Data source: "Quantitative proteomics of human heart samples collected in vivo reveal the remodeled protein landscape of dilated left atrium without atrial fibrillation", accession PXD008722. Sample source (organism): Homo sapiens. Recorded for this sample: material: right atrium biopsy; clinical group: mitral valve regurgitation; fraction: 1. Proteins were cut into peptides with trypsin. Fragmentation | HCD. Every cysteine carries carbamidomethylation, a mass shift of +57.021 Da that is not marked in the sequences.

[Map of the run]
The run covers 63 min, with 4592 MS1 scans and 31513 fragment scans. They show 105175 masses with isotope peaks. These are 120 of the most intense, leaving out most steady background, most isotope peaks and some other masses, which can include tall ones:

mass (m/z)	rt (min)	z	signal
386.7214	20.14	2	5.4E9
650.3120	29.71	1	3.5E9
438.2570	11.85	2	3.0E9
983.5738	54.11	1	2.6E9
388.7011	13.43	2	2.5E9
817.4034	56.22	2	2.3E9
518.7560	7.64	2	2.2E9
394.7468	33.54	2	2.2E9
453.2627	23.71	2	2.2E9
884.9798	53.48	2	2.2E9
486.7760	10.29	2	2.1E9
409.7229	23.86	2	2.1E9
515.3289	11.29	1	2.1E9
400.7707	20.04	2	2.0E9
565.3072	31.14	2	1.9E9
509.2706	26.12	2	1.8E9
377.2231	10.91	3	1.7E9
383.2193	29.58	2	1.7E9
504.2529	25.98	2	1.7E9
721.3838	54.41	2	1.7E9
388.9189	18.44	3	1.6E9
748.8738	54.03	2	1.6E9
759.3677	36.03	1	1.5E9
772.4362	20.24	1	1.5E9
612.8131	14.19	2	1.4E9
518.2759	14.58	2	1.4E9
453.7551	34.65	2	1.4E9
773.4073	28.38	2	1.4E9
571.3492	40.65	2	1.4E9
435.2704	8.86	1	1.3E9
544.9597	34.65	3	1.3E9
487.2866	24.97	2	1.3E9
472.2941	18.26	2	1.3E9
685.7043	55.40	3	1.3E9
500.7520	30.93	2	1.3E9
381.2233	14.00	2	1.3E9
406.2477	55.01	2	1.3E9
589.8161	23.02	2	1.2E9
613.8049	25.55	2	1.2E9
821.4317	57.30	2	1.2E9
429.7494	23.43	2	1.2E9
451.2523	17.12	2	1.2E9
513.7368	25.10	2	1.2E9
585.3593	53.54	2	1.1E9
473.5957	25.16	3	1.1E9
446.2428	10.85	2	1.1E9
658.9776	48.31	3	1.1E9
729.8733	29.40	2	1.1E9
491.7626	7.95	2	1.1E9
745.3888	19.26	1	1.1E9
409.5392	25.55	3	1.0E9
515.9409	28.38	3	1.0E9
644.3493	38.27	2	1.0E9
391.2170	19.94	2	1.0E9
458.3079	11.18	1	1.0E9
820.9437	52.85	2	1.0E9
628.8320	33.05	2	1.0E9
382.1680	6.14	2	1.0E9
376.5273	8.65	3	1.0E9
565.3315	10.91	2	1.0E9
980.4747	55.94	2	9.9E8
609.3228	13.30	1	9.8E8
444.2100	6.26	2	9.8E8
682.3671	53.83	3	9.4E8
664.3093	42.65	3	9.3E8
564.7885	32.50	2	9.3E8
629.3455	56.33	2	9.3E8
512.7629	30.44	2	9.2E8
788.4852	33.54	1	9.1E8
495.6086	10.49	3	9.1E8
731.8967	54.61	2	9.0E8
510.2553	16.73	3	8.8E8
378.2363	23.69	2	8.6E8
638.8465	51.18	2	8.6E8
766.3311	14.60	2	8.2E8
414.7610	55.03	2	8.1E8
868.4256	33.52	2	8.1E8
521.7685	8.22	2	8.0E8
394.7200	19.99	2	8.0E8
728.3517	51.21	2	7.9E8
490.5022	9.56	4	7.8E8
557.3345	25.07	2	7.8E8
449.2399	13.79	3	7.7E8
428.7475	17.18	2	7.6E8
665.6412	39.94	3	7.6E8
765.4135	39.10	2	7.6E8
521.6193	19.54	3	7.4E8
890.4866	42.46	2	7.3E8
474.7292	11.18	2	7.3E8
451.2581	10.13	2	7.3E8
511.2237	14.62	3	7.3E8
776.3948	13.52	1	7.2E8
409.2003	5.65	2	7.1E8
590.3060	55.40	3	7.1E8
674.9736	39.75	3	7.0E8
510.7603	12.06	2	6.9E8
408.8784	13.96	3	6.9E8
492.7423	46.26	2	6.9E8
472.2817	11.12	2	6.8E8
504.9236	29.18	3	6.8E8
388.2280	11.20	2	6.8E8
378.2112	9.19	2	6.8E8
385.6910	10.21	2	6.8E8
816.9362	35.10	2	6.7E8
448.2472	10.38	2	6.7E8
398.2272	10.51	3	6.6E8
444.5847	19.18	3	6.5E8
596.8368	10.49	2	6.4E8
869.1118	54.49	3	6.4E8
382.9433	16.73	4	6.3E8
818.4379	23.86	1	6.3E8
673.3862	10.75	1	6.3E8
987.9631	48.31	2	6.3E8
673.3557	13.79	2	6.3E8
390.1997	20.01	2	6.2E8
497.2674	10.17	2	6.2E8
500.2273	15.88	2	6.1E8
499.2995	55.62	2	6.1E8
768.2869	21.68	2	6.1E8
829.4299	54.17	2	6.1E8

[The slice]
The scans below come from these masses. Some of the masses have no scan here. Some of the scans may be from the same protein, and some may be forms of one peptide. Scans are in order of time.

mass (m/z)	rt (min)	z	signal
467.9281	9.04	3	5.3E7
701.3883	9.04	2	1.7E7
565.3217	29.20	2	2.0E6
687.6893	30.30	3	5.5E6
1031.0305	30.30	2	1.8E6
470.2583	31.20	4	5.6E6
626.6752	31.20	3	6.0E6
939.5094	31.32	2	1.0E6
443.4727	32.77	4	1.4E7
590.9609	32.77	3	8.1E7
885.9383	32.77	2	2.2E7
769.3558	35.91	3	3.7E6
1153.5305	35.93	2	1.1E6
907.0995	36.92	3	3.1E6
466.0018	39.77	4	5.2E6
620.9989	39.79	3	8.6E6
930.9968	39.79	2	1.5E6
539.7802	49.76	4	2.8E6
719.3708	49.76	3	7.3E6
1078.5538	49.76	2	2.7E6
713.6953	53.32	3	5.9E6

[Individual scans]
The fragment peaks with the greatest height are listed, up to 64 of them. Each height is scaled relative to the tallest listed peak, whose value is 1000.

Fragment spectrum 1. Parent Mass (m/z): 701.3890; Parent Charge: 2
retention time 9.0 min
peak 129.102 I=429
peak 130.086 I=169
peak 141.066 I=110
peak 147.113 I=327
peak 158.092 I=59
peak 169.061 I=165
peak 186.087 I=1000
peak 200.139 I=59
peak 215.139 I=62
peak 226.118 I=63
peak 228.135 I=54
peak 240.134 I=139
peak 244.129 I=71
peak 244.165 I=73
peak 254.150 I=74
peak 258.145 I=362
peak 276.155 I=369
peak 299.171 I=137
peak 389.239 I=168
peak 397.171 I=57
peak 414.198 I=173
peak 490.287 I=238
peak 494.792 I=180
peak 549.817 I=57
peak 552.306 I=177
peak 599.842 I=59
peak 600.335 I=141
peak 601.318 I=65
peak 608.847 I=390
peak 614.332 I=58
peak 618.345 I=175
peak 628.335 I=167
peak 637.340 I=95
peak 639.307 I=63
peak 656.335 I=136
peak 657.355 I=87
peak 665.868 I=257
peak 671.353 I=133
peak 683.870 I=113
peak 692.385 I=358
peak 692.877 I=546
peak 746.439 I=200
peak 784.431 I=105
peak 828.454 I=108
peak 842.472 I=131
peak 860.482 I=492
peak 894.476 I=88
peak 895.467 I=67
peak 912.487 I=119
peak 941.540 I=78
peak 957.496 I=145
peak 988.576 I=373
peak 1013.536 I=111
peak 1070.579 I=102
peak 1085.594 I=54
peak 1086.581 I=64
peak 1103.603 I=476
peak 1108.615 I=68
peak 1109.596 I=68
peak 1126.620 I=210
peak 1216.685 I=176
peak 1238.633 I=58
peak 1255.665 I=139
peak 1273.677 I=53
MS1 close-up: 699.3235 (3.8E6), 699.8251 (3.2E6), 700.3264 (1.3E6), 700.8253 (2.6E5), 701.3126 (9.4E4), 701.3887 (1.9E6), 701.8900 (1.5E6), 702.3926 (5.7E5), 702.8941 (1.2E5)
Marked peaks: 147.113 (y1 +K), 276.155 (y2 +E), 389.239 (y3 +L), 490.287 (y4 +T), 618.345 (y5 +Q), 746.439 (y6 +K), 860.482 (y7 +N), 988.576 (y8 +K), 494.792 (y8^2), 1103.603 (y9 +D), 552.306 (y9^2), 1216.685 (y10 +L), 608.847 (y10^2), 665.868 (y11^2 +N), 186.087 (b2 +AN), 299.171 (b3 +L), 414.198 (b4 +D), 656.335 (b6 +KN), 784.431 (b7 +K), 912.487 (b8 +Q), 1013.536 (b9 +T), 1126.620 (b10 +L), 1255.665 (b11 +E), 628.335 (b11^2), 129.102 (y1-H2O), 130.086 (y1-NH3), 258.145 (y2-H2O), 600.335 (y5-H2O), 601.318 (y5-NH3), 842.472 (y7-H2O), 1085.594 (y9-H2O), 1086.581 (y9-NH3), 599.842 (y10-H2O^2), 657.355 (y11-NH3^2), 169.061 (b2-NH3), 397.171 (b4-NH3), 639.307 (b6-NH3), 894.476 (b8-H2O), 895.467 (b8-NH3), 1108.615 (b10-H2O), 1109.596 (b10-NH3), 1238.633 (b11-NH3), 158.092 (a2), 692.385 (precursor-H2O^2), 692.877 (precursor-NH3^2), 200.139 (internal-NL-CO), 215.139 (internal-TL), 228.135 (internal-NL), 244.129 (internal-DK)
Interpretation: ANLDKNKQTLEK - near certain

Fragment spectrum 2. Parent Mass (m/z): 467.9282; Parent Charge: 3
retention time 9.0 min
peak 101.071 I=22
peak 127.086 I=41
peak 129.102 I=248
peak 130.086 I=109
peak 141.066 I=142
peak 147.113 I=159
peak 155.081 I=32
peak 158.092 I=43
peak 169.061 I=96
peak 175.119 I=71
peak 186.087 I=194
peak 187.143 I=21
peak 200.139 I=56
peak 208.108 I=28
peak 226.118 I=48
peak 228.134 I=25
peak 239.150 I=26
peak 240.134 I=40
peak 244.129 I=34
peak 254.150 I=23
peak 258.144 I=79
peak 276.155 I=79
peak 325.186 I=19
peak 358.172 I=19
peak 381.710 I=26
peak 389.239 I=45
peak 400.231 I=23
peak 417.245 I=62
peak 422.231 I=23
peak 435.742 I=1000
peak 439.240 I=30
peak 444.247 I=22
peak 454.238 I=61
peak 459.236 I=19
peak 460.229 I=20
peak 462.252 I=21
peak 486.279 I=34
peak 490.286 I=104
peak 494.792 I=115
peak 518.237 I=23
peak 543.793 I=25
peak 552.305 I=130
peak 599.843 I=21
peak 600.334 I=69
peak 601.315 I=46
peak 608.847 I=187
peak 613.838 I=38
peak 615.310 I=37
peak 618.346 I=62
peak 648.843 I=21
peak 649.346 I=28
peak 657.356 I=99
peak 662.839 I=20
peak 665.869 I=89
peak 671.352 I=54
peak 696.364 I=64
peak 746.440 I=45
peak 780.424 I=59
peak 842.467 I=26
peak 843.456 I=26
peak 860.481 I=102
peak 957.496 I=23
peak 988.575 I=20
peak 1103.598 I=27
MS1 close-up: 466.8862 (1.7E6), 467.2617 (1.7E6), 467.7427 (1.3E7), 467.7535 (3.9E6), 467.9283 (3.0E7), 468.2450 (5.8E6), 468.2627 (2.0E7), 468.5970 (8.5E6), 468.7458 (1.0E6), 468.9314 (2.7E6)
Same neutral mass as scan 1, at another charge and at about the same time. Recurring here: that scan's y6, y7, y8, y8^2, y9, y9^2, y10^2 and y11^2.
Marked peaks: 147.113 (y1 +K), 276.155 (y2 +E), 389.239 (y3 +L), 490.286 (y4 +T), 618.346 (y5 +Q), 746.440 (y6 +K), 860.481 (y7 +N), 988.575 (y8 +K), 494.792 (y8^2), 1103.598 (y9 +D), 552.305 (y9^2), 608.847 (y10^2 +L), 665.869 (y11^2 +N), 444.247 (y11^3), 186.087 (b2 +AN), 129.102 (y1-H2O), 130.086 (y1-NH3), 258.144 (y2-H2O), 600.334 (y5-H2O), 601.315 (y5-NH3), 842.467 (y7-H2O), 843.456 (y7-NH3), 422.231 (y7-NH3^2), 486.279 (y8-NH3^2), 543.793 (y9-NH3^2), 599.843 (y10-H2O^2), 657.356 (y11-NH3^2), 169.061 (b2-NH3), 158.092 (a2), 462.252 (precursor-NH3^3), 200.139 (internal-NL-CO), 228.134 (internal-NL), 244.129 (internal-DK), 358.172 (internal-DKN), 101.071 (immonium Q)
Interpretation: ANLDKNKQTLEK - near certain

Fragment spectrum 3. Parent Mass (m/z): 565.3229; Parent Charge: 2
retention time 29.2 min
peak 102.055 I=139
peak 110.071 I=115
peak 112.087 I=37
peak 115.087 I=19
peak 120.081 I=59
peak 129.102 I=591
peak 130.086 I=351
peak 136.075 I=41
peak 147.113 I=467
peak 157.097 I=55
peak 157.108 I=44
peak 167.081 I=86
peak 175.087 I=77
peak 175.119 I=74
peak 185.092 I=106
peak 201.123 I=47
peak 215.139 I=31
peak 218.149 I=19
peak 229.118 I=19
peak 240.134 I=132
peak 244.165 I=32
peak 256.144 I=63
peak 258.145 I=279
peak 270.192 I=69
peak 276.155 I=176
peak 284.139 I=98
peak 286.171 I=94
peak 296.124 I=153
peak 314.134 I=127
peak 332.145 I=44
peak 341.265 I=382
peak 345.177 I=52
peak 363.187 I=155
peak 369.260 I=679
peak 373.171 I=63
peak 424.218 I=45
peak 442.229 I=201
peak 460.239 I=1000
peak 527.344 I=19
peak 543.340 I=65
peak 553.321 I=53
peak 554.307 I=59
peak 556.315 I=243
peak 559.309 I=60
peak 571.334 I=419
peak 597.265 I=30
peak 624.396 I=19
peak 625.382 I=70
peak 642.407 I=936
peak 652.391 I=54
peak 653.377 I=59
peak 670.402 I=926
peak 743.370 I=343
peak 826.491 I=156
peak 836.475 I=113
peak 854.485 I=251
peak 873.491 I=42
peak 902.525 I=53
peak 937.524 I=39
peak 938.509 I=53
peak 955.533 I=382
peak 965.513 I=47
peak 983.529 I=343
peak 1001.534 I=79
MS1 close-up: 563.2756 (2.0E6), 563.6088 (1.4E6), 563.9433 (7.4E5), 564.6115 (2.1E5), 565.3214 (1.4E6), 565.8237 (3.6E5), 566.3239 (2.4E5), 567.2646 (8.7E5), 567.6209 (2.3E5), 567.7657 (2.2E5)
Marked peaks: 147.113 (y1 +K), 276.155 (y2 +E), 363.187 (y3 +S), 460.239 (y4 +P), 559.309 (y5 +V), 270.192 (b2 +RL), 369.260 (b3 +V), 571.334 (b4 +W(+15.99)), 286.171 (b4^2), 670.402 (b5 +V), 854.485 (b7 +PS), 983.529 (b8 +E), 129.102 (y1-H2O), 130.086 (y1-NH3), 258.145 (y2-H2O), 345.177 (y3-H2O), 442.229 (y4-H2O), 743.370 (y6-H2O), 553.321 (b4-H2O), 554.307 (b4-NH3), 652.391 (b5-H2O), 653.377 (b5-NH3), 836.475 (b7-H2O), 965.513 (b8-H2O), 341.265 (a3), 543.340 (a4), 642.407 (a5), 826.491 (a7), 955.533 (a8), 556.315 (precursor-H2O^2), 157.097 (internal-PS-CO), 167.081 (internal-PS-H2O), 185.092 (internal-PS), 296.124 (internal-PSE-H2O), 314.134 (internal-PSE), 102.055 (immonium E), 112.087 (immonium R-NH3)
Interpretation: RLVW(+15.99)VPSEK - very likely

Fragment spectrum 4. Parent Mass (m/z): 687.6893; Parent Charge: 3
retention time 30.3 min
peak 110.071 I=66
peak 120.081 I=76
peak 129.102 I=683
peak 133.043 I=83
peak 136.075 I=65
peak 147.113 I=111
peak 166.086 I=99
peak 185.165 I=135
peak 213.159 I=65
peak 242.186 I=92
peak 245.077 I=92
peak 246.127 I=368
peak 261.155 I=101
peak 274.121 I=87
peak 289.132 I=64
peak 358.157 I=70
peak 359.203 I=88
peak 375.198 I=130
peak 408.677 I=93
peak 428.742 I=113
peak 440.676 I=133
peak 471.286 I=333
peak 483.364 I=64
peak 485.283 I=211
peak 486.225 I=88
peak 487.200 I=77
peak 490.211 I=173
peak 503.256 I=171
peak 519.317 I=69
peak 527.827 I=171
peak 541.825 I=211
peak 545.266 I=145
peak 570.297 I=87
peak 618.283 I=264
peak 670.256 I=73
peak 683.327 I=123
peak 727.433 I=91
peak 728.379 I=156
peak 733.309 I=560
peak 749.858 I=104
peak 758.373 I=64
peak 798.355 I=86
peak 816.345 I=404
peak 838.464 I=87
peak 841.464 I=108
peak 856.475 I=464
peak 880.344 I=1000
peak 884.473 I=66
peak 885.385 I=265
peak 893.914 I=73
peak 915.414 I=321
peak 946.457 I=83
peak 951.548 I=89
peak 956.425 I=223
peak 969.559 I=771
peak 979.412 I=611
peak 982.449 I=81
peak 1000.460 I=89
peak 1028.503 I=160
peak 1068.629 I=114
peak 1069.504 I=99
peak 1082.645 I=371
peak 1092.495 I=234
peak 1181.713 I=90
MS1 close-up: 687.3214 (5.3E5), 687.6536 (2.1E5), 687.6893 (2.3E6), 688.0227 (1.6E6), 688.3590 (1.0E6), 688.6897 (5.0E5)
Marked peaks: 147.113 (y1 +K), 261.155 (y2 +N), 375.198 (y3 +N), 503.256 (y4 +Q), 618.283 (y5 +D), 733.309 (y6 +D), 880.344 (y7 +M(+15.99)), 440.676 (y7^2), 979.412 (y8 +V), 490.211 (y8^2), 1092.495 (y9 +L), 242.186 (b2 +IK), 483.364 (b4 +KL), 727.433 (b6 +ED), 856.475 (b7 +E), 428.742 (b7^2), 969.559 (b8 +I), 485.283 (b8^2), 1082.645 (b9 +L), 541.825 (b9^2), 1181.713 (b10 +V), 129.102 (y1-H2O), 486.225 (y4-NH3), 358.157 (y6-H2O^2), 816.345 (y7-CH4SO), 408.677 (y7-CH4SO^2), 915.414 (y8-CH4SO), 1028.503 (y9-CH4SO), 838.464 (b7-H2O), 951.548 (b8-H2O), 185.165 (internal-LV-CO), 213.159 (internal-LV), 245.077 (internal-ED), 487.200 (internal-LEDE)
Interpretation: IKKLEDEILVM(+15.99)DDQNNK - near certain
Probably co-isolated: CICKPGFQLASDGRYCK [z=3] - 274.121 (b2), 683.327 (y5), 798.355 (y6), 885.385 (y7), 956.425 (y8), 1069.504 (y9)

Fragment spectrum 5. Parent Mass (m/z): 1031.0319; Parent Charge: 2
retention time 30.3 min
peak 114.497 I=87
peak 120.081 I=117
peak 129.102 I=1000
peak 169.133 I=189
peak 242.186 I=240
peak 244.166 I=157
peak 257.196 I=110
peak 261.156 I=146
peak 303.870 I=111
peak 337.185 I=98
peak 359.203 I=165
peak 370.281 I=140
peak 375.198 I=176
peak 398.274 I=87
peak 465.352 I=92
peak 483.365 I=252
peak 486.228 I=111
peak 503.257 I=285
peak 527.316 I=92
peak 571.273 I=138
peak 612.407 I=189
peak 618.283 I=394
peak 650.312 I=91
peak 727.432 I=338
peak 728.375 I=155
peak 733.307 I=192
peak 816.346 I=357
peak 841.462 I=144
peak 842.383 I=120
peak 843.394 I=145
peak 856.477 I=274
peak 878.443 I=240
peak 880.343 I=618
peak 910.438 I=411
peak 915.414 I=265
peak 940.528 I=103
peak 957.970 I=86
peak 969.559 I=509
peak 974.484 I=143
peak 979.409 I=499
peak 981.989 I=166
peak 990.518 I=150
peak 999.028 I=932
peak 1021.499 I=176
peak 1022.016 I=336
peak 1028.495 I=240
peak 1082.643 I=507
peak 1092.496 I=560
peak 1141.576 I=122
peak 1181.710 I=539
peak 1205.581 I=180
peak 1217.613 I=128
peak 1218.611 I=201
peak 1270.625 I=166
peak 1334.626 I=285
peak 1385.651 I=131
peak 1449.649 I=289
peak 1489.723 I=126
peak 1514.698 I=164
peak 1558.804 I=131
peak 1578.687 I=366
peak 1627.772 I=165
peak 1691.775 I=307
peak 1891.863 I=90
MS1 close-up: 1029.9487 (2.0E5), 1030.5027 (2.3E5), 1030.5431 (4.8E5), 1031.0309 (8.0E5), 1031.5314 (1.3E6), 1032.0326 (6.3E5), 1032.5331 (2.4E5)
The same neutral mass as scan 4, at another charge and at about the same time. The peaks in common include that scan's y2, y3, y4, y5, y6, y7, y8 and y9.
Marked peaks: 261.156 (y2 +NK), 375.198 (y3 +N), 503.257 (y4 +Q), 618.283 (y5 +D), 733.307 (y6 +D), 880.343 (y7 +M(+15.99)), 979.409 (y8 +V), 1092.496 (y9 +L), 1205.581 (y10 +I), 1334.626 (y11 +E), 1449.649 (y12 +D), 1578.687 (y13 +E), 1691.775 (y14 +L), 910.438 (y15^2 +K), 974.484 (y16^2 +K), 242.186 (b2 +IK), 370.281 (b3 +K), 483.365 (b4 +L), 612.407 (b5 +E), 727.432 (b6 +D), 856.477 (b7 +E), 969.559 (b8 +I), 1082.643 (b9 +L), 1181.710 (b10 +V), 1558.804 (b13 +M(+15.99)DD), 957.970 (b16^2 +QNN), 129.102 (y1-H2O), 486.228 (y4-NH3), 816.346 (y7-CH4SO), 915.414 (y8-CH4SO), 1028.495 (y9-CH4SO), 1141.576 (y10-CH4SO), 1270.625 (y11-CH4SO), 1385.651 (y12-CH4SO), 1514.698 (y13-CH4SO), 1627.772 (y14-CH4SO), 878.443 (y15-CH4SO^2), 465.352 (b4-H2O), 999.028 (precursor-CH4SO^2), 1022.016 (precursor-H2O^2), 257.196 (internal-KK)
Interpretation: IKKLEDEILVM(+15.99)DDQNNK - near certain

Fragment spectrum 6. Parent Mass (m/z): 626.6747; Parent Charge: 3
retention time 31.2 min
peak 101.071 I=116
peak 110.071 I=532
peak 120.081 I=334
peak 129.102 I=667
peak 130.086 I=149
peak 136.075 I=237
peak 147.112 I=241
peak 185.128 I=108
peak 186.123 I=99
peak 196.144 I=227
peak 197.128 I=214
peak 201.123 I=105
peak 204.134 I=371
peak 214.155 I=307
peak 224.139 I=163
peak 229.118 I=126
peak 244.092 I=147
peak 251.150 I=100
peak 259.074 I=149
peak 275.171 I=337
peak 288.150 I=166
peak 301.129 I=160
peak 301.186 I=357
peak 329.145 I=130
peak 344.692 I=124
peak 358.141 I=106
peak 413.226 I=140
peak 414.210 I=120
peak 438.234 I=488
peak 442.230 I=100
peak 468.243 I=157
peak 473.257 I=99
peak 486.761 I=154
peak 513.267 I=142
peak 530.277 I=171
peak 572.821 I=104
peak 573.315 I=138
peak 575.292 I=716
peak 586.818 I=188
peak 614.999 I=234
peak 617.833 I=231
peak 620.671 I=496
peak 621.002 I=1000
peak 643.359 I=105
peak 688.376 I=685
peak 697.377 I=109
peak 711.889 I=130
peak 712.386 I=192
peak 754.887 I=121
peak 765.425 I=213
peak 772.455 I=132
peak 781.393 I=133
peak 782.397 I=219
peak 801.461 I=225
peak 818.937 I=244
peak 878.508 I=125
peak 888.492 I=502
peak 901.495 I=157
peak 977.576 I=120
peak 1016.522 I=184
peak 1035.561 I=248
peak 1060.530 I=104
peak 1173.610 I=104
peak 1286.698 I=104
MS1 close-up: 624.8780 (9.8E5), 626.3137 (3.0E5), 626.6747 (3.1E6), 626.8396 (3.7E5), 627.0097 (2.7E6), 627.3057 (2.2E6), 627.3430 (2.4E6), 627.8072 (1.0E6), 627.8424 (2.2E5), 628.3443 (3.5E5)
Marked peaks: 147.112 (y1 +K), 204.134 (y2 +G), 275.171 (y3 +A), 438.234 (y4 +Y), 575.292 (y5 +H), 288.150 (y5^2), 688.376 (y6 +I), 344.692 (y6^2), 801.461 (y7 +I), 888.492 (y8 +S), 1035.561 (y9 +F), 697.377 (y12^2 +KTE), 754.887 (y13^2 +D), 818.937 (y14^2 +K), 129.102 (y1-H2O), 130.086 (y1-NH3), 186.123 (y2-H2O), 224.139 (b2-H2O), 468.243 (b4-NH3), 413.226 (b7-H2O^2), 486.761 (b8-H2O^2), 1060.530 (b9-NH3), 530.277 (b9-H2O^2), 1173.610 (b10-NH3), 586.818 (b10-H2O^2), 1286.698 (b11-NH3), 643.359 (b11-H2O^2), 711.889 (b12-H2O^2), 712.386 (b12-NH3^2), 101.071 (a1), 214.155 (a2), 620.671 (precursor-H2O^3), 621.002 (precursor-NH3^3), 201.123 (internal-SI), 251.150 (internal-IH), 301.129 (internal-HY), 414.210 (internal-IHY), 110.071 (immonium H), 120.081 (immonium F), 136.075 (immonium Y)
Interpretation: QLKDKTEFSIIHYAGK - near certain

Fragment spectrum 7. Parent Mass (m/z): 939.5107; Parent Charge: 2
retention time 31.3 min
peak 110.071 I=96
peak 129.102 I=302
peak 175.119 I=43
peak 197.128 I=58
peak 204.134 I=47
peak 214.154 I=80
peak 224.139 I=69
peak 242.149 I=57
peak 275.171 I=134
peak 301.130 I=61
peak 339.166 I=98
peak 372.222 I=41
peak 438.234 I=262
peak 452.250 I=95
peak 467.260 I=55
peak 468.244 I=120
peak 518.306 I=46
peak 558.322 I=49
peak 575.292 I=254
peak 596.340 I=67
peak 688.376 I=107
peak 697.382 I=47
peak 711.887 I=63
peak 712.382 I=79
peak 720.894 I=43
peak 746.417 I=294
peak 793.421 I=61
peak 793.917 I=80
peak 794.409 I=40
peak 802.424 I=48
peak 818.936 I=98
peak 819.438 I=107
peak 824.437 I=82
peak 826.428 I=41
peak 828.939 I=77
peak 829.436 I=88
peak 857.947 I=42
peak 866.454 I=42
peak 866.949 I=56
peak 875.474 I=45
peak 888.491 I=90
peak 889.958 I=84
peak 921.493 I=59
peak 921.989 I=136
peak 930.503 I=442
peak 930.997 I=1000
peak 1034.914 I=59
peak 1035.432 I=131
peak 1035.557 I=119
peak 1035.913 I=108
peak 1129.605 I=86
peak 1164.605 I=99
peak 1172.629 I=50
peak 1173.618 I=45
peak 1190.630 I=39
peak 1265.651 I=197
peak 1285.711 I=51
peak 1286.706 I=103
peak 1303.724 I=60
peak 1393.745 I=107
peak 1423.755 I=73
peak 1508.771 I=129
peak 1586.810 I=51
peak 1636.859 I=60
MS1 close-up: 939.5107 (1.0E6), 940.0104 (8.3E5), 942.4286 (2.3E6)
The same neutral mass as scan 6, in a different charge state and at about the same time. Recurring here: that scan's y3, y4, y5, y6, y8, y9, y12^2 and y14^2.
Marked peaks: 204.134 (y2 +GK), 275.171 (y3 +A), 438.234 (y4 +Y), 575.292 (y5 +H), 688.376 (y6 +I), 888.491 (y8 +SI), 1035.557 (y9 +F), 1164.605 (y10 +E), 1265.651 (y11 +T), 1393.745 (y12 +K), 697.382 (y12^2), 1508.771 (y13 +D), 1636.859 (y14 +K), 818.936 (y14^2), 875.474 (y15^2 +L), 242.149 (b2 +QL), 1190.630 (b10), 1303.724 (b11 +I), 720.894 (b12^2 +H), 802.424 (b13^2 +Y), 866.454 (b15^2 +AG), 129.102 (y1-H2O), 224.139 (b2-H2O), 467.260 (b4-H2O), 468.244 (b4-NH3), 596.340 (b5-NH3), 826.428 (b7-NH3), 1172.629 (b10-H2O), 1173.618 (b10-NH3), 1285.711 (b11-H2O), 1286.706 (b11-NH3), 1423.755 (b12-NH3), 711.887 (b12-H2O^2), 712.382 (b12-NH3^2), 1586.810 (b13-NH3), 793.421 (b13-H2O^2), 793.917 (b13-NH3^2), 828.939 (b14-H2O^2), 829.436 (b14-NH3^2), 857.947 (b15-NH3^2), 214.154 (a2), 930.503 (precursor-H2O^2), 930.997 (precursor-NH3^2), 301.130 (internal-HY), 372.222 (internal-KDK), 110.071 (immonium H), 819.438 (y14^2 13C), 866.949 (b15^2 13C)
Interpretation: QLKDKTEFSIIHYAGK - near certain

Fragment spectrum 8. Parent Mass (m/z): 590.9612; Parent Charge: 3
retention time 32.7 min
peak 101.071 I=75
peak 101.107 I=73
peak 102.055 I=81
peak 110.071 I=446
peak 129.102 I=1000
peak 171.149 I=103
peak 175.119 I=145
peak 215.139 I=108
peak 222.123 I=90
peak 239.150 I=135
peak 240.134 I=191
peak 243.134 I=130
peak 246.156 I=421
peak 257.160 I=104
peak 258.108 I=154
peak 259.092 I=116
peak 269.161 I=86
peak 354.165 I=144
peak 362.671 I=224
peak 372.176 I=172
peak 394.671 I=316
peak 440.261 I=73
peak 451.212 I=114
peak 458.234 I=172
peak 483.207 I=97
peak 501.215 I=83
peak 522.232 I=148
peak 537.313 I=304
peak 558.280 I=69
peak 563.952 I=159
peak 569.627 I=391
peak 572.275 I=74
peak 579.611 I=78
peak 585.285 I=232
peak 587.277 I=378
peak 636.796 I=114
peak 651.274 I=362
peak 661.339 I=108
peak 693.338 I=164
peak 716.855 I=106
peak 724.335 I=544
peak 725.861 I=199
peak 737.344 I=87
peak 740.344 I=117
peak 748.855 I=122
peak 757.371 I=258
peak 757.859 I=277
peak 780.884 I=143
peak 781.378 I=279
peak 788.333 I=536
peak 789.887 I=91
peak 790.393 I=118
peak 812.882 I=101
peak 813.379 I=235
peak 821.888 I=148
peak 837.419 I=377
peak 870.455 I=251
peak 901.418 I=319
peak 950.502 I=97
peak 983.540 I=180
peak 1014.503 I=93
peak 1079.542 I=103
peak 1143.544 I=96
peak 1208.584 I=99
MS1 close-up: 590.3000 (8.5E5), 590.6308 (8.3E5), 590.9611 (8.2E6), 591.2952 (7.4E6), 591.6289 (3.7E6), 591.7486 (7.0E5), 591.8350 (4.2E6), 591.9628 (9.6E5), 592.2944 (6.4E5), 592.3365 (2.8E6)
Marked peaks: 175.119 (y1 +R), 246.156 (y2 +A), 522.232 (y4 +M(+15.99)E), 651.274 (y5 +E), 788.333 (y6 +H), 394.671 (y6^2), 901.418 (y7 +L), 451.212 (y7^2), 1014.503 (y8 +I), 1143.544 (y9 +E), 572.275 (y9^2), 636.796 (y10^2 +E), 693.338 (y11^2 +L), 757.859 (y12^2 +E), 821.888 (y13^2 +Q), 257.160 (b2 +KQ), 757.371 (b6), 870.455 (b7 +I), 983.540 (b8 +L), 458.234 (y4-CH4SO), 587.277 (y5-CH4SO), 724.335 (y6-CH4SO), 362.671 (y6-CH4SO^2), 837.419 (y7-CH4SO), 950.502 (y8-CH4SO), 1079.542 (y9-CH4SO), 1208.584 (y10-CH4SO), 661.339 (y11-CH4SO^2), 725.861 (y12-CH4SO^2), 748.855 (y12-H2O^2), 789.887 (y13-CH4SO^2), 812.882 (y13-H2O^2), 813.379 (y13-NH3^2), 239.150 (b2-H2O), 240.134 (b2-NH3), 740.344 (b6-NH3), 101.107 (a1), 569.627 (precursor-CH4SO^3), 585.285 (precursor-NH3^3), 215.139 (internal-EL-CO), 243.134 (internal-EL), 258.108 (internal-QE), 259.092 (internal-EE), 354.165 (internal-ELE-H2O), 372.176 (internal-ELE), 501.215 (internal-ELEE), 101.071 (immonium Q), 102.055 (immonium E), 110.071 (immonium H), 790.393 (y13-CH4SO^2 13C)
Interpretation: KQELEEILHEM(+15.99)EAR - near certain

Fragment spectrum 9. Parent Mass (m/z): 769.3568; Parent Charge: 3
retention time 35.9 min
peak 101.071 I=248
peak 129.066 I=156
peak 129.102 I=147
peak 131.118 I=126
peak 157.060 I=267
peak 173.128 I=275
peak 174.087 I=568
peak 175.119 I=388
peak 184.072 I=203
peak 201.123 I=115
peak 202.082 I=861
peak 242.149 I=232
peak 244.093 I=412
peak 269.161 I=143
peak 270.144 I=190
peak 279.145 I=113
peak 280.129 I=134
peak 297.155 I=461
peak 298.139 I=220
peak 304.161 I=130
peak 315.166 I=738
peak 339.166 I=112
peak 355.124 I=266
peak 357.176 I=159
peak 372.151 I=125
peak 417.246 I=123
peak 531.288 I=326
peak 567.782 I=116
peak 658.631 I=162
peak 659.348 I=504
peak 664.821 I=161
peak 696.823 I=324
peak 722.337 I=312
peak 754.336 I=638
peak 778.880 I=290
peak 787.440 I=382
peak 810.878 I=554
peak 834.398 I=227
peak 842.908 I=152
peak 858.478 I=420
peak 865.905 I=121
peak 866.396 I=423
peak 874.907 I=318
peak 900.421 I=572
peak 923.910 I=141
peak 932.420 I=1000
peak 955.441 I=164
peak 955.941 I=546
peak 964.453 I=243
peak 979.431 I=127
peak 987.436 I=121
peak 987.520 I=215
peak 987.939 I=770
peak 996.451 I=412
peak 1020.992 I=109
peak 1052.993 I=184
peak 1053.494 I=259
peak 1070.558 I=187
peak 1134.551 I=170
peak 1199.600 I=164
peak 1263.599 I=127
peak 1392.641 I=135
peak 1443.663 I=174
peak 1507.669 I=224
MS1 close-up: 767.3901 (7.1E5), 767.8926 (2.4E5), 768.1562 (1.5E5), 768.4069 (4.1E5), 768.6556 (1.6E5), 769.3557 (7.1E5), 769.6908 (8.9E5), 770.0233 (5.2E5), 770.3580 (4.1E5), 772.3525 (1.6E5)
Marked peaks: 175.119 (y1 +R), 304.161 (y2 +E), 417.246 (y3 +L), 531.288 (y4 +N), 659.348 (y5 +Q), 787.440 (y6 +K), 858.478 (y7 +A), 987.520 (y8 +E), 1134.551 (y9 +M(+15.99)), 567.782 (y9^2), 1263.599 (y10 +E), 1392.641 (y11 +E), 696.823 (y11^2), 1507.669 (y12 +D), 754.336 (y12^2), 810.878 (y13^2 +L), 874.907 (y14^2 +Q), 932.420 (y15^2 +D), 996.451 (y16^2 +Q), 1052.993 (y17^2 +L), 202.082 (b2 +NS), 315.166 (b3 +L), 1070.558 (y9-CH4SO), 1199.600 (y10-CH4SO), 664.821 (y11-CH4SO^2), 1443.663 (y12-CH4SO), 722.337 (y12-CH4SO^2), 778.880 (y13-CH4SO^2), 842.908 (y14-CH4SO^2), 865.905 (y14-H2O^2), 866.396 (y14-NH3^2), 900.421 (y15-CH4SO^2), 923.910 (y15-NH3^2), 964.453 (y16-CH4SO^2), 987.436 (y16-H2O^2), 987.939 (y16-NH3^2), 1020.992 (y17-CH4SO^2), 184.072 (b2-H2O), 297.155 (b3-H2O), 298.139 (b3-NH3), 174.087 (a2), 173.128 (internal-SL-CO), 201.123 (internal-SL), 242.149 (internal-LQ), 244.093 (internal-QD), 357.176 (internal-LQD), 372.151 (internal-QDQ), 101.071 (immonium Q), 1053.494 (y17^2 13C)
Interpretation: NSLQDQLDEEM(+15.99)EAKQNLER - near certain

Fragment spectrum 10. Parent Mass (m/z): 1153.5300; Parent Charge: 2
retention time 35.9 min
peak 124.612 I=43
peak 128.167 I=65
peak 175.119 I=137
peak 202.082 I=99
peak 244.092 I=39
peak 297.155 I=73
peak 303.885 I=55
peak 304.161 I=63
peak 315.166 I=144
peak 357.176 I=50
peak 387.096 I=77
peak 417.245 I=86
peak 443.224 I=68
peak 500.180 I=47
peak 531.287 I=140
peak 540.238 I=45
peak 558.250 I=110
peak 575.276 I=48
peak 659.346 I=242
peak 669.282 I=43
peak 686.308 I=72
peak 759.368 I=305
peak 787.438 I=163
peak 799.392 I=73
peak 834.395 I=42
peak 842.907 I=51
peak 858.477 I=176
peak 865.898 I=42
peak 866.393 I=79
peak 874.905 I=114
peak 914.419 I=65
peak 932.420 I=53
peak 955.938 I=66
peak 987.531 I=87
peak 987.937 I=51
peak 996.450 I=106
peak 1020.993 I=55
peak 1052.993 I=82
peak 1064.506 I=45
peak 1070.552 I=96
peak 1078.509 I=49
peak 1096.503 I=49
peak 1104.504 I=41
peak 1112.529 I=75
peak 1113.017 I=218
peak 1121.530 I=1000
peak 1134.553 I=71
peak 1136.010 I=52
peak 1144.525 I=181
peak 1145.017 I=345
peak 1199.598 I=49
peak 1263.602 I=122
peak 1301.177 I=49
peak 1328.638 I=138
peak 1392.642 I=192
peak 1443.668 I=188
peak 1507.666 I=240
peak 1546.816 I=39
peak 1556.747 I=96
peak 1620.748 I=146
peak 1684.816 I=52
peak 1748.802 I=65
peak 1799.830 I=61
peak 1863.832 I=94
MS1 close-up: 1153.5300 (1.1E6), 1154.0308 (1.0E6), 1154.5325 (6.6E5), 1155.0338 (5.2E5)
Same neutral mass as scan 9, at another charge and at about the same time. Recurring here: that scan's y9, y10, y11, y12, y14^2, y15^2, y16^2 and y17^2.
Marked peaks: 175.119 (y1 +R), 304.161 (y2 +E), 417.245 (y3 +L), 531.287 (y4 +N), 659.346 (y5 +Q), 787.438 (y6 +K), 858.477 (y7 +A), 1134.553 (y9 +M(+15.99)E), 1263.602 (y10 +E), 1392.642 (y11 +E), 1507.666 (y12 +D), 1620.748 (y13 +L), 1748.802 (y14 +Q), 874.905 (y14^2), 1863.832 (y15 +D), 932.420 (y15^2), 996.450 (y16^2 +Q), 1052.993 (y17^2 +L), 1096.503 (y18^2 +S), 202.082 (b2 +NS), 315.166 (b3 +L), 443.224 (b4 +Q), 558.250 (b5 +D), 686.308 (b6 +Q), 799.392 (b7 +L), 914.419 (b8 +D), 1070.552 (y9-CH4SO), 1199.598 (y10-CH4SO), 1328.638 (y11-CH4SO), 1443.668 (y12-CH4SO), 1556.747 (y13-CH4SO), 1684.816 (y14-CH4SO), 842.907 (y14-CH4SO^2), 865.898 (y14-H2O^2), 866.393 (y14-NH3^2), 1799.830 (y15-CH4SO), 987.937 (y16-NH3^2), 1020.993 (y17-CH4SO^2), 1064.506 (y18-CH4SO^2), 297.155 (b3-H2O), 540.238 (b5-H2O), 669.282 (b6-NH3), 1121.530 (precursor-CH4SO^2), 1144.525 (precursor-H2O^2), 1145.017 (precursor-NH3^2), 244.092 (internal-QD), 357.176 (internal-LQD)
Interpretation: NSLQDQLDEEM(+15.99)EAKQNLER - near certain

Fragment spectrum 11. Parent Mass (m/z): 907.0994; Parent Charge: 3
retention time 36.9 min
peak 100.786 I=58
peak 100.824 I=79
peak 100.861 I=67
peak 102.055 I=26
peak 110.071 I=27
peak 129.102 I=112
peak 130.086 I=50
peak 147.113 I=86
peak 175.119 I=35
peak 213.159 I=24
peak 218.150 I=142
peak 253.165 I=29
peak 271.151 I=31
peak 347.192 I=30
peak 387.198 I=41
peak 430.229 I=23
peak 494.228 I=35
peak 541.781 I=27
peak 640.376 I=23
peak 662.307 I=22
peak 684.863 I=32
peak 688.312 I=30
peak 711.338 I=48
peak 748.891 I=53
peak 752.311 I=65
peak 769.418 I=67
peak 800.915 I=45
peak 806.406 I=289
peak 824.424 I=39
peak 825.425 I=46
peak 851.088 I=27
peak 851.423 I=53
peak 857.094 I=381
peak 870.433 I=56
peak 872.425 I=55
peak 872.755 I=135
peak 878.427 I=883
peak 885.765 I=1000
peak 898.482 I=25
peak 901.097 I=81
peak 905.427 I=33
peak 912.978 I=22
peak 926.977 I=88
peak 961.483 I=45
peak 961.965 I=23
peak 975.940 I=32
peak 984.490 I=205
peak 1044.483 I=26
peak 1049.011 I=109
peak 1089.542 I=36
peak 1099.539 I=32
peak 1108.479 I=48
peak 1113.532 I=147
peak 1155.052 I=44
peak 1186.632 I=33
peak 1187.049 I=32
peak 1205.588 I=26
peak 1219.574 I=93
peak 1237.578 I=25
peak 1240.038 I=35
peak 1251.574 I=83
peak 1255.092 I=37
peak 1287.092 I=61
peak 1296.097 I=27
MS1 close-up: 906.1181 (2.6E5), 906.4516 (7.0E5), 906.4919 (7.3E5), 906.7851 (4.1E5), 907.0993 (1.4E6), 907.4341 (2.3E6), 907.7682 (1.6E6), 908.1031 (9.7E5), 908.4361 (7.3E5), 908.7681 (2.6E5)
Marked peaks: 147.113 (y1 +K), 218.150 (y2 +A), 347.192 (y3 +E), 494.228 (y4 +M(+15.99)), 752.311 (y6 +EE), 1108.479 (y9 +QLD), 975.940 (y16^2), 640.376 (b5), 769.418 (b6 +E), 684.863 (b11^2), 748.891 (b12^2 +Q), 806.406 (b13^2 +D), 870.433 (b14^2 +Q), 926.977 (b15^2 +L), 984.490 (b16^2 +D), 1049.011 (b17^2 +E), 1113.532 (b18^2 +E), 1187.049 (b19^2 +M(+15.99)), 1251.574 (b20^2 +E), 1287.092 (b21^2 +A), 129.102 (y1-H2O), 130.086 (y1-NH3), 430.229 (y4-CH4SO), 688.312 (y6-CH4SO), 1044.483 (y9-CH4SO), 253.165 (b2-NH3), 885.765 (precursor-CH4SO^3), 901.097 (precursor-H2O^3), 102.055 (immonium E)
Interpretation: LRQLEEERNSLQDQLDEEM(+15.99)EAK - near certain

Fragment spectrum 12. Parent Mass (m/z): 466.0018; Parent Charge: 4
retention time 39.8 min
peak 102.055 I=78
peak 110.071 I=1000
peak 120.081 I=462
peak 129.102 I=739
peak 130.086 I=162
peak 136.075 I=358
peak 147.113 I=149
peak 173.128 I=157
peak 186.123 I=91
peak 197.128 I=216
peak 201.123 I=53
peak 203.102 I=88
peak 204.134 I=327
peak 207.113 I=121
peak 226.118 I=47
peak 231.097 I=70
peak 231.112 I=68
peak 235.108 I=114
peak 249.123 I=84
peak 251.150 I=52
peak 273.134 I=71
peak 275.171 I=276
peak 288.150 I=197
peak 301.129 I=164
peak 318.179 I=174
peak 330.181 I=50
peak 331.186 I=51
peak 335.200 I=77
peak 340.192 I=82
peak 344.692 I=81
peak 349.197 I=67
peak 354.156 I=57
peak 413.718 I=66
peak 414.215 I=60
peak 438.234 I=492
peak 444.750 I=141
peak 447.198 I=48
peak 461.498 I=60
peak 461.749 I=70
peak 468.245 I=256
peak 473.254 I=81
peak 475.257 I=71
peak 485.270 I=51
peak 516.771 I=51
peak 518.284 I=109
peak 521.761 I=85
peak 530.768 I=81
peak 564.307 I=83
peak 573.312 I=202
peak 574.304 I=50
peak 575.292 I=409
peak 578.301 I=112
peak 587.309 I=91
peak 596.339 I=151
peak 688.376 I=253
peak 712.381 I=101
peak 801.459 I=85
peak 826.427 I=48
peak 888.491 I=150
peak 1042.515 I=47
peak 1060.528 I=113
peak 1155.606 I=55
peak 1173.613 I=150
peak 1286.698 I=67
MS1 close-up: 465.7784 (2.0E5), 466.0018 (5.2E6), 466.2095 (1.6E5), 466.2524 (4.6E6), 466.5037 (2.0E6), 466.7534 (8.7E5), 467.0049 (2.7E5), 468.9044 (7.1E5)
Relative to scan 6, this peptide measures about 17.02 Da lighter. Shared peaks include that scan's y3, y4, y5, y5^2, y6, y6^2, y7 and y8.
Marked peaks: 147.113 (y1 +K), 204.134 (y2 +G), 275.171 (y3 +A), 438.234 (y4 +Y), 575.292 (y5 +H), 288.150 (y5^2), 688.376 (y6 +I), 344.692 (y6^2), 801.459 (y7 +I), 888.491 (y8 +S), 444.750 (y8^2), 518.284 (y9^2 +F), 468.245 (b4), 596.339 (b5 +K), 349.197 (b6^2 +T), 826.427 (b7 +E), 413.718 (b7^2), 1060.528 (b9 +FS), 530.768 (b9^2), 1173.613 (b10 +I), 587.309 (b10^2), 1286.698 (b11 +I), 712.381 (b12^2 +H), 475.257 (b12^3), 129.102 (y1-H2O), 130.086 (y1-NH3), 186.123 (y2-H2O), 207.113 (b2-H2O), 340.192 (b6-H2O^2), 1042.515 (b9-H2O), 521.761 (b9-H2O^2), 1155.606 (b10-H2O), 578.301 (b10-H2O^2), 197.128 (a2), 461.498 (precursor-H2O^4), 461.749 (precursor-NH3^4), 173.128 (internal-SI-CO), 201.123 (internal-SI), 203.102 (internal-TE-CO), 231.097 (internal-TE), 235.108 (internal-FS), 251.150 (internal-IH), 273.134 (internal-HY-CO), 301.129 (internal-HY), 414.215 (internal-IHY), 102.055 (immonium E), 110.071 (immonium H), 120.081 (immonium F), 136.075 (immonium Y)
Interpretation: (-17.03)-QLKDKTEFSIIHYAGK - near certain

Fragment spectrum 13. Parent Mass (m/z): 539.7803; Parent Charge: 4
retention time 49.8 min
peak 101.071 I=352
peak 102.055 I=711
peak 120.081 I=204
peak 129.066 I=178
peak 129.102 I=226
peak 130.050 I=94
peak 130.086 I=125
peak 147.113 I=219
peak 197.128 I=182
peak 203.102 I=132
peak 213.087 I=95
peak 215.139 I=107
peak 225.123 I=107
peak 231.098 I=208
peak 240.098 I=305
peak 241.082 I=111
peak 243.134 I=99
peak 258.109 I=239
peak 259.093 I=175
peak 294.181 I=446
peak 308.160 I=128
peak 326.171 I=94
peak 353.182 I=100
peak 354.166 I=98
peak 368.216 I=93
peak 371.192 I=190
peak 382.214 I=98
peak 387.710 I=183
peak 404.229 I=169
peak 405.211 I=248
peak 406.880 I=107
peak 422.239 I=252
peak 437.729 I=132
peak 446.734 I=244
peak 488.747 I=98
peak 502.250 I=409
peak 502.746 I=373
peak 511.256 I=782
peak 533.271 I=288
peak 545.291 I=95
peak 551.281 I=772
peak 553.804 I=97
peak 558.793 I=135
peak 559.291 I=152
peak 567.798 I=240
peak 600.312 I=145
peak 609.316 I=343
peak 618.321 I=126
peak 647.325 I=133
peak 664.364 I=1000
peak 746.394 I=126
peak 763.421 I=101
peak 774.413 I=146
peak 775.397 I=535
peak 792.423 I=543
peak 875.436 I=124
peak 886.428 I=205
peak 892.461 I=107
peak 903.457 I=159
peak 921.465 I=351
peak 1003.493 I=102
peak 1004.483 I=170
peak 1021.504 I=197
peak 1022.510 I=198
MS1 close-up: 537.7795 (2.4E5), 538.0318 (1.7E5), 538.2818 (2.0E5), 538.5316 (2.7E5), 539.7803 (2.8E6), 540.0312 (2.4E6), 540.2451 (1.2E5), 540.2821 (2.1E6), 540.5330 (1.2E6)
Marked peaks: 147.113 (y1 +K), 294.181 (y2 +F), 422.239 (y3 +Q), 551.281 (y4 +E), 792.423 (y6 +QL), 921.465 (y7 +E), 1022.510 (y8 +T), 763.421 (b7), 382.214 (b7^2), 892.461 (b8 +E), 446.734 (b8^2), 1021.504 (b9 +E), 511.256 (b9^2), 567.798 (b10^2 +L), 618.321 (b11^2 +T), 129.102 (y1-H2O), 130.086 (y1-NH3), 404.229 (y3-H2O), 405.211 (y3-NH3), 533.271 (y4-H2O), 774.413 (y6-H2O), 775.397 (y6-NH3), 387.710 (y6-H2O^2), 903.457 (y7-H2O), 120.081 (b2-H2O^2), 647.325 (b6-NH3), 746.394 (b7-NH3), 875.436 (b8-NH3), 437.729 (b8-H2O^2), 1003.493 (b9-H2O), 1004.483 (b9-NH3), 502.250 (b9-H2O^2), 502.746 (b9-NH3^2), 558.793 (b10-H2O^2), 609.316 (b11-H2O^2), 101.071 (a1), 197.128 (internal-LT-H2O), 203.102 (internal-TE-CO), 213.087 (internal-TE-H2O), 215.139 (internal-LT), 225.123 (internal-EL-H2O), 231.098 (internal-TE), 240.098 (internal-EQ-H2O), 241.082 (internal-EE-H2O), 243.134 (internal-EL), 258.109 (internal-EQ), 259.093 (internal-EE), 353.182 (internal-EQL-H2O), 371.192 (internal-EQL), 102.055 (immonium E), 559.291 (b10-H2O^2 13C)
Interpretation: QKHAQAVEELTEQLEQFK - near certain

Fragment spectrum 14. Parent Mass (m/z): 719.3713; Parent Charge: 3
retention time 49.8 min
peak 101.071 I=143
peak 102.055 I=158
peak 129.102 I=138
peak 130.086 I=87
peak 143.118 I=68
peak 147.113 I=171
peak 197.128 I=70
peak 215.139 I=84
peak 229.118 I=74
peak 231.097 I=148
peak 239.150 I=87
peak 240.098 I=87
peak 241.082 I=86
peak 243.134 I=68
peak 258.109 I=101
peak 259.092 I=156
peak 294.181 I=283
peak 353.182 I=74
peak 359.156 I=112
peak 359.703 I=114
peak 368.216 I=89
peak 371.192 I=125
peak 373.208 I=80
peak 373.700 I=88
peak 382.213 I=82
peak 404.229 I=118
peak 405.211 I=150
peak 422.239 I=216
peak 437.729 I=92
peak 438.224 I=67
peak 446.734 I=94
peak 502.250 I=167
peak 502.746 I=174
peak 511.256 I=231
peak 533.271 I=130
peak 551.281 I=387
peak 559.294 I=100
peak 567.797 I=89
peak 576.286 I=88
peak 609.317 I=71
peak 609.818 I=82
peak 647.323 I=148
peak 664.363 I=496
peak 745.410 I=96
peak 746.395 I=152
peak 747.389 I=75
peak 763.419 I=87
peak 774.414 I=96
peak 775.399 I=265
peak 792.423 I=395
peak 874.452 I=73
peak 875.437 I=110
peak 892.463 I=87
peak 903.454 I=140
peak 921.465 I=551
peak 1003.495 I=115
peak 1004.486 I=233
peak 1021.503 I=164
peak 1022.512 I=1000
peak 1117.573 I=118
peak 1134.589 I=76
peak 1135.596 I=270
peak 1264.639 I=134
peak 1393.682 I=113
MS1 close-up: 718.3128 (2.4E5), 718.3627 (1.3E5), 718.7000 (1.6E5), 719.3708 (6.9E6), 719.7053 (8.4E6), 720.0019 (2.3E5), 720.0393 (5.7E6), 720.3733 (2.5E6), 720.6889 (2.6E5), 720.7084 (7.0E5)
Same neutral mass as scan 13, in a different charge state and at about the same time. The peaks in common include that scan's b10^2, y1, y2, y3, y4, y6, y7 and y8.
Marked peaks: 147.113 (y1 +K), 294.181 (y2 +F), 422.239 (y3 +Q), 551.281 (y4 +E), 792.423 (y6 +QL), 921.465 (y7 +E), 1022.512 (y8 +T), 1135.596 (y9 +L), 1264.639 (y10 +E), 1393.682 (y11 +E), 763.419 (b7), 382.213 (b7^2), 892.463 (b8 +E), 446.734 (b8^2), 1021.503 (b9 +E), 511.256 (b9^2), 1134.589 (b10 +L), 567.797 (b10^2), 129.102 (y1-H2O), 130.086 (y1-NH3), 404.229 (y3-H2O), 405.211 (y3-NH3), 533.271 (y4-H2O), 774.414 (y6-H2O), 775.399 (y6-NH3), 903.454 (y7-H2O), 239.150 (b2-H2O), 576.286 (b5-NH3), 647.323 (b6-NH3), 745.410 (b7-H2O), 746.395 (b7-NH3), 373.208 (b7-H2O^2), 373.700 (b7-NH3^2), 874.452 (b8-H2O), 875.437 (b8-NH3), 437.729 (b8-H2O^2), 438.224 (b8-NH3^2), 1003.495 (b9-H2O), 1004.486 (b9-NH3), 502.250 (b9-H2O^2), 502.746 (b9-NH3^2), 609.317 (b11-H2O^2), 101.071 (a1), 197.128 (internal-LT-H2O), 215.139 (internal-LT), 229.118 (internal-VE), 231.097 (internal-TE), 240.098 (internal-EQ-H2O), 241.082 (internal-EE-H2O), 243.134 (internal-EL), 258.109 (internal-EQ), 259.092 (internal-EE), 353.182 (internal-EQL-H2O), 359.156 (internal-TEQ), 371.192 (internal-EQL), 102.055 (immonium E), 609.818 (b11-H2O^2 13C)
Interpretation: QKHAQAVEELTEQLEQFK - near certain

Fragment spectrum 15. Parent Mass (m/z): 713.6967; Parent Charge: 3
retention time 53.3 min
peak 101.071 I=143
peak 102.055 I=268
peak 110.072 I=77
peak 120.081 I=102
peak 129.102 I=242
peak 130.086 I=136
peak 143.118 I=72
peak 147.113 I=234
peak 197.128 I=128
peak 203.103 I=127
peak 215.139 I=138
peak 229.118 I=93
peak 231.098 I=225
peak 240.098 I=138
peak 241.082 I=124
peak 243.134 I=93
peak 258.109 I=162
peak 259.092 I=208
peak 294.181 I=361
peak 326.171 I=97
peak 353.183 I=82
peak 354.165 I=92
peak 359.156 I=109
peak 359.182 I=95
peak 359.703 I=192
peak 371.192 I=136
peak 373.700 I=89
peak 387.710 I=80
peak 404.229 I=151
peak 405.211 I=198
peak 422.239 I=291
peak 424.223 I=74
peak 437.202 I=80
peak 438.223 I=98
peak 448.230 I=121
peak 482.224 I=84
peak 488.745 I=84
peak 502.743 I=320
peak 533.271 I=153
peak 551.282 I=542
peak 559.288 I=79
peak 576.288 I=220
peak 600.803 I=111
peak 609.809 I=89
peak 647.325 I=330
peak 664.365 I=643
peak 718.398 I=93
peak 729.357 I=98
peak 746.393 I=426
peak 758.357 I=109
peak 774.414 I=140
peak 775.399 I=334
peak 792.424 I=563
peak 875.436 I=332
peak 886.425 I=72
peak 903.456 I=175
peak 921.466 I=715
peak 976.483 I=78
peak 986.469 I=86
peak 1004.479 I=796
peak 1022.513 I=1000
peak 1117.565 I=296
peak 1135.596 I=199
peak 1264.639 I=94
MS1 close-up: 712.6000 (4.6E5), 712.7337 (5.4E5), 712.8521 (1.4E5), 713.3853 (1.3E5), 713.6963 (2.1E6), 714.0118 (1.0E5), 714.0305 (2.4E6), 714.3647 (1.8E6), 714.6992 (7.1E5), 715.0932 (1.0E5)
Compared with scan 14, this peptide measures about 17.02 Da lighter. Shared peaks include scan 14's y2, y3, y4, y6, y7, y8, y9 and y10. Moved by the same mass, divided by the ion's charge: scan 14's b7 to 746.393, b7^2 to 373.700, b8 to 875.436, b8^2 to 438.223, b9 to 1004.479.
Marked peaks: 147.113 (y1 +K), 294.181 (y2 +F), 422.239 (y3 +Q), 551.282 (y4 +E), 664.365 (y5 +L), 792.424 (y6 +Q), 921.466 (y7 +E), 1022.513 (y8 +T), 1135.596 (y9 +L), 1264.639 (y10 +E), 448.230 (b4), 576.288 (b5 +Q), 647.325 (b6 +A), 746.393 (b7 +V), 373.700 (b7^2), 875.436 (b8 +E), 438.223 (b8^2), 1004.479 (b9 +E), 502.743 (b9^2), 1117.565 (b10 +L), 559.288 (b10^2), 609.809 (b11^2 +T), 129.102 (y1-H2O), 130.086 (y1-NH3), 404.229 (y3-H2O), 405.211 (y3-NH3), 533.271 (y4-H2O), 774.414 (y6-H2O), 775.399 (y6-NH3), 387.710 (y6-H2O^2), 903.456 (y7-H2O), 359.182 (b3-H2O), 986.469 (b9-H2O), 600.803 (b11-H2O^2), 718.398 (a7), 976.483 (a9), 197.128 (internal-LT-H2O), 203.103 (internal-TE-CO), 215.139 (internal-LT), 229.118 (internal-VE), 231.098 (internal-TE), 240.098 (internal-EQ-H2O), 241.082 (internal-EE-H2O), 243.134 (internal-EL), 258.109 (internal-EQ), 259.092 (internal-EE), 353.183 (internal-EQL-H2O), 359.156 (internal-TEQ), 371.192 (internal-EQL), 101.071 (immonium Q), 102.055 (immonium E), 110.072 (immonium H), 120.081 (immonium F)
Interpretation: (-17.03)-QKHAQAVEELTEQLEQFK - near certain

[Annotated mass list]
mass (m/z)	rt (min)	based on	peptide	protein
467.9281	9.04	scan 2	ANLDKNKQTLEK	MYH11
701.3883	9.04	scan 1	ANLDKNKQTLEK	MYH11
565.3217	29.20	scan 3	RLVW(+15.99)VPSEK	MYH11
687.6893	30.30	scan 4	IKKLEDEILVM(+15.99)DDQNNK	MYH11
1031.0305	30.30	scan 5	IKKLEDEILVM(+15.99)DDQNNK	MYH11
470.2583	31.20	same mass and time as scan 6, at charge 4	QLKDKTEFSIIHYAGK	MYH11
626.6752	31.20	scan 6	QLKDKTEFSIIHYAGK	MYH11
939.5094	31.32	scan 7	QLKDKTEFSIIHYAGK	MYH11
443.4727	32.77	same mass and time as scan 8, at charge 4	KQELEEILHEM(+15.99)EAR	MYH11
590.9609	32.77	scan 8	KQELEEILHEM(+15.99)EAR	MYH11
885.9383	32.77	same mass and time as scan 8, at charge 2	KQELEEILHEM(+15.99)EAR	MYH11
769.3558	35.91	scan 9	NSLQDQLDEEM(+15.99)EAKQNLER	MYH11
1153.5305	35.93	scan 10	NSLQDQLDEEM(+15.99)EAKQNLER	MYH11
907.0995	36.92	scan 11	LRQLEEERNSLQDQLDEEM(+15.99)EAK	MYH11
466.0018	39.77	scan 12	(-17.03)-QLKDKTEFSIIHYAGK	MYH11
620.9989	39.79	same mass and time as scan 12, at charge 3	(-17.03)-QLKDKTEFSIIHYAGK	MYH11
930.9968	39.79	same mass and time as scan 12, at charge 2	(-17.03)-QLKDKTEFSIIHYAGK	MYH11
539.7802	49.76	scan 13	QKHAQAVEELTEQLEQFK	MYH11
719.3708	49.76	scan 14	QKHAQAVEELTEQLEQFK	MYH11
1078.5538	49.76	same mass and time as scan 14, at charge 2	QKHAQAVEELTEQLEQFK	MYH11
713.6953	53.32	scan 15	(-17.03)-QKHAQAVEELTEQLEQFK	MYH11

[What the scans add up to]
- Scans 1, 2, 3, 4, 5, 6, 7, 8, 9, 10, 11, 12, 13, 14 and 15: 8 peptides of Myosin-11 (MYH11, P35749). These scans cover residues 34-42, 568-583, 917-930, 980-996, 1199-1216, 1220-1231 and 1338-1364 of its 1972 residues.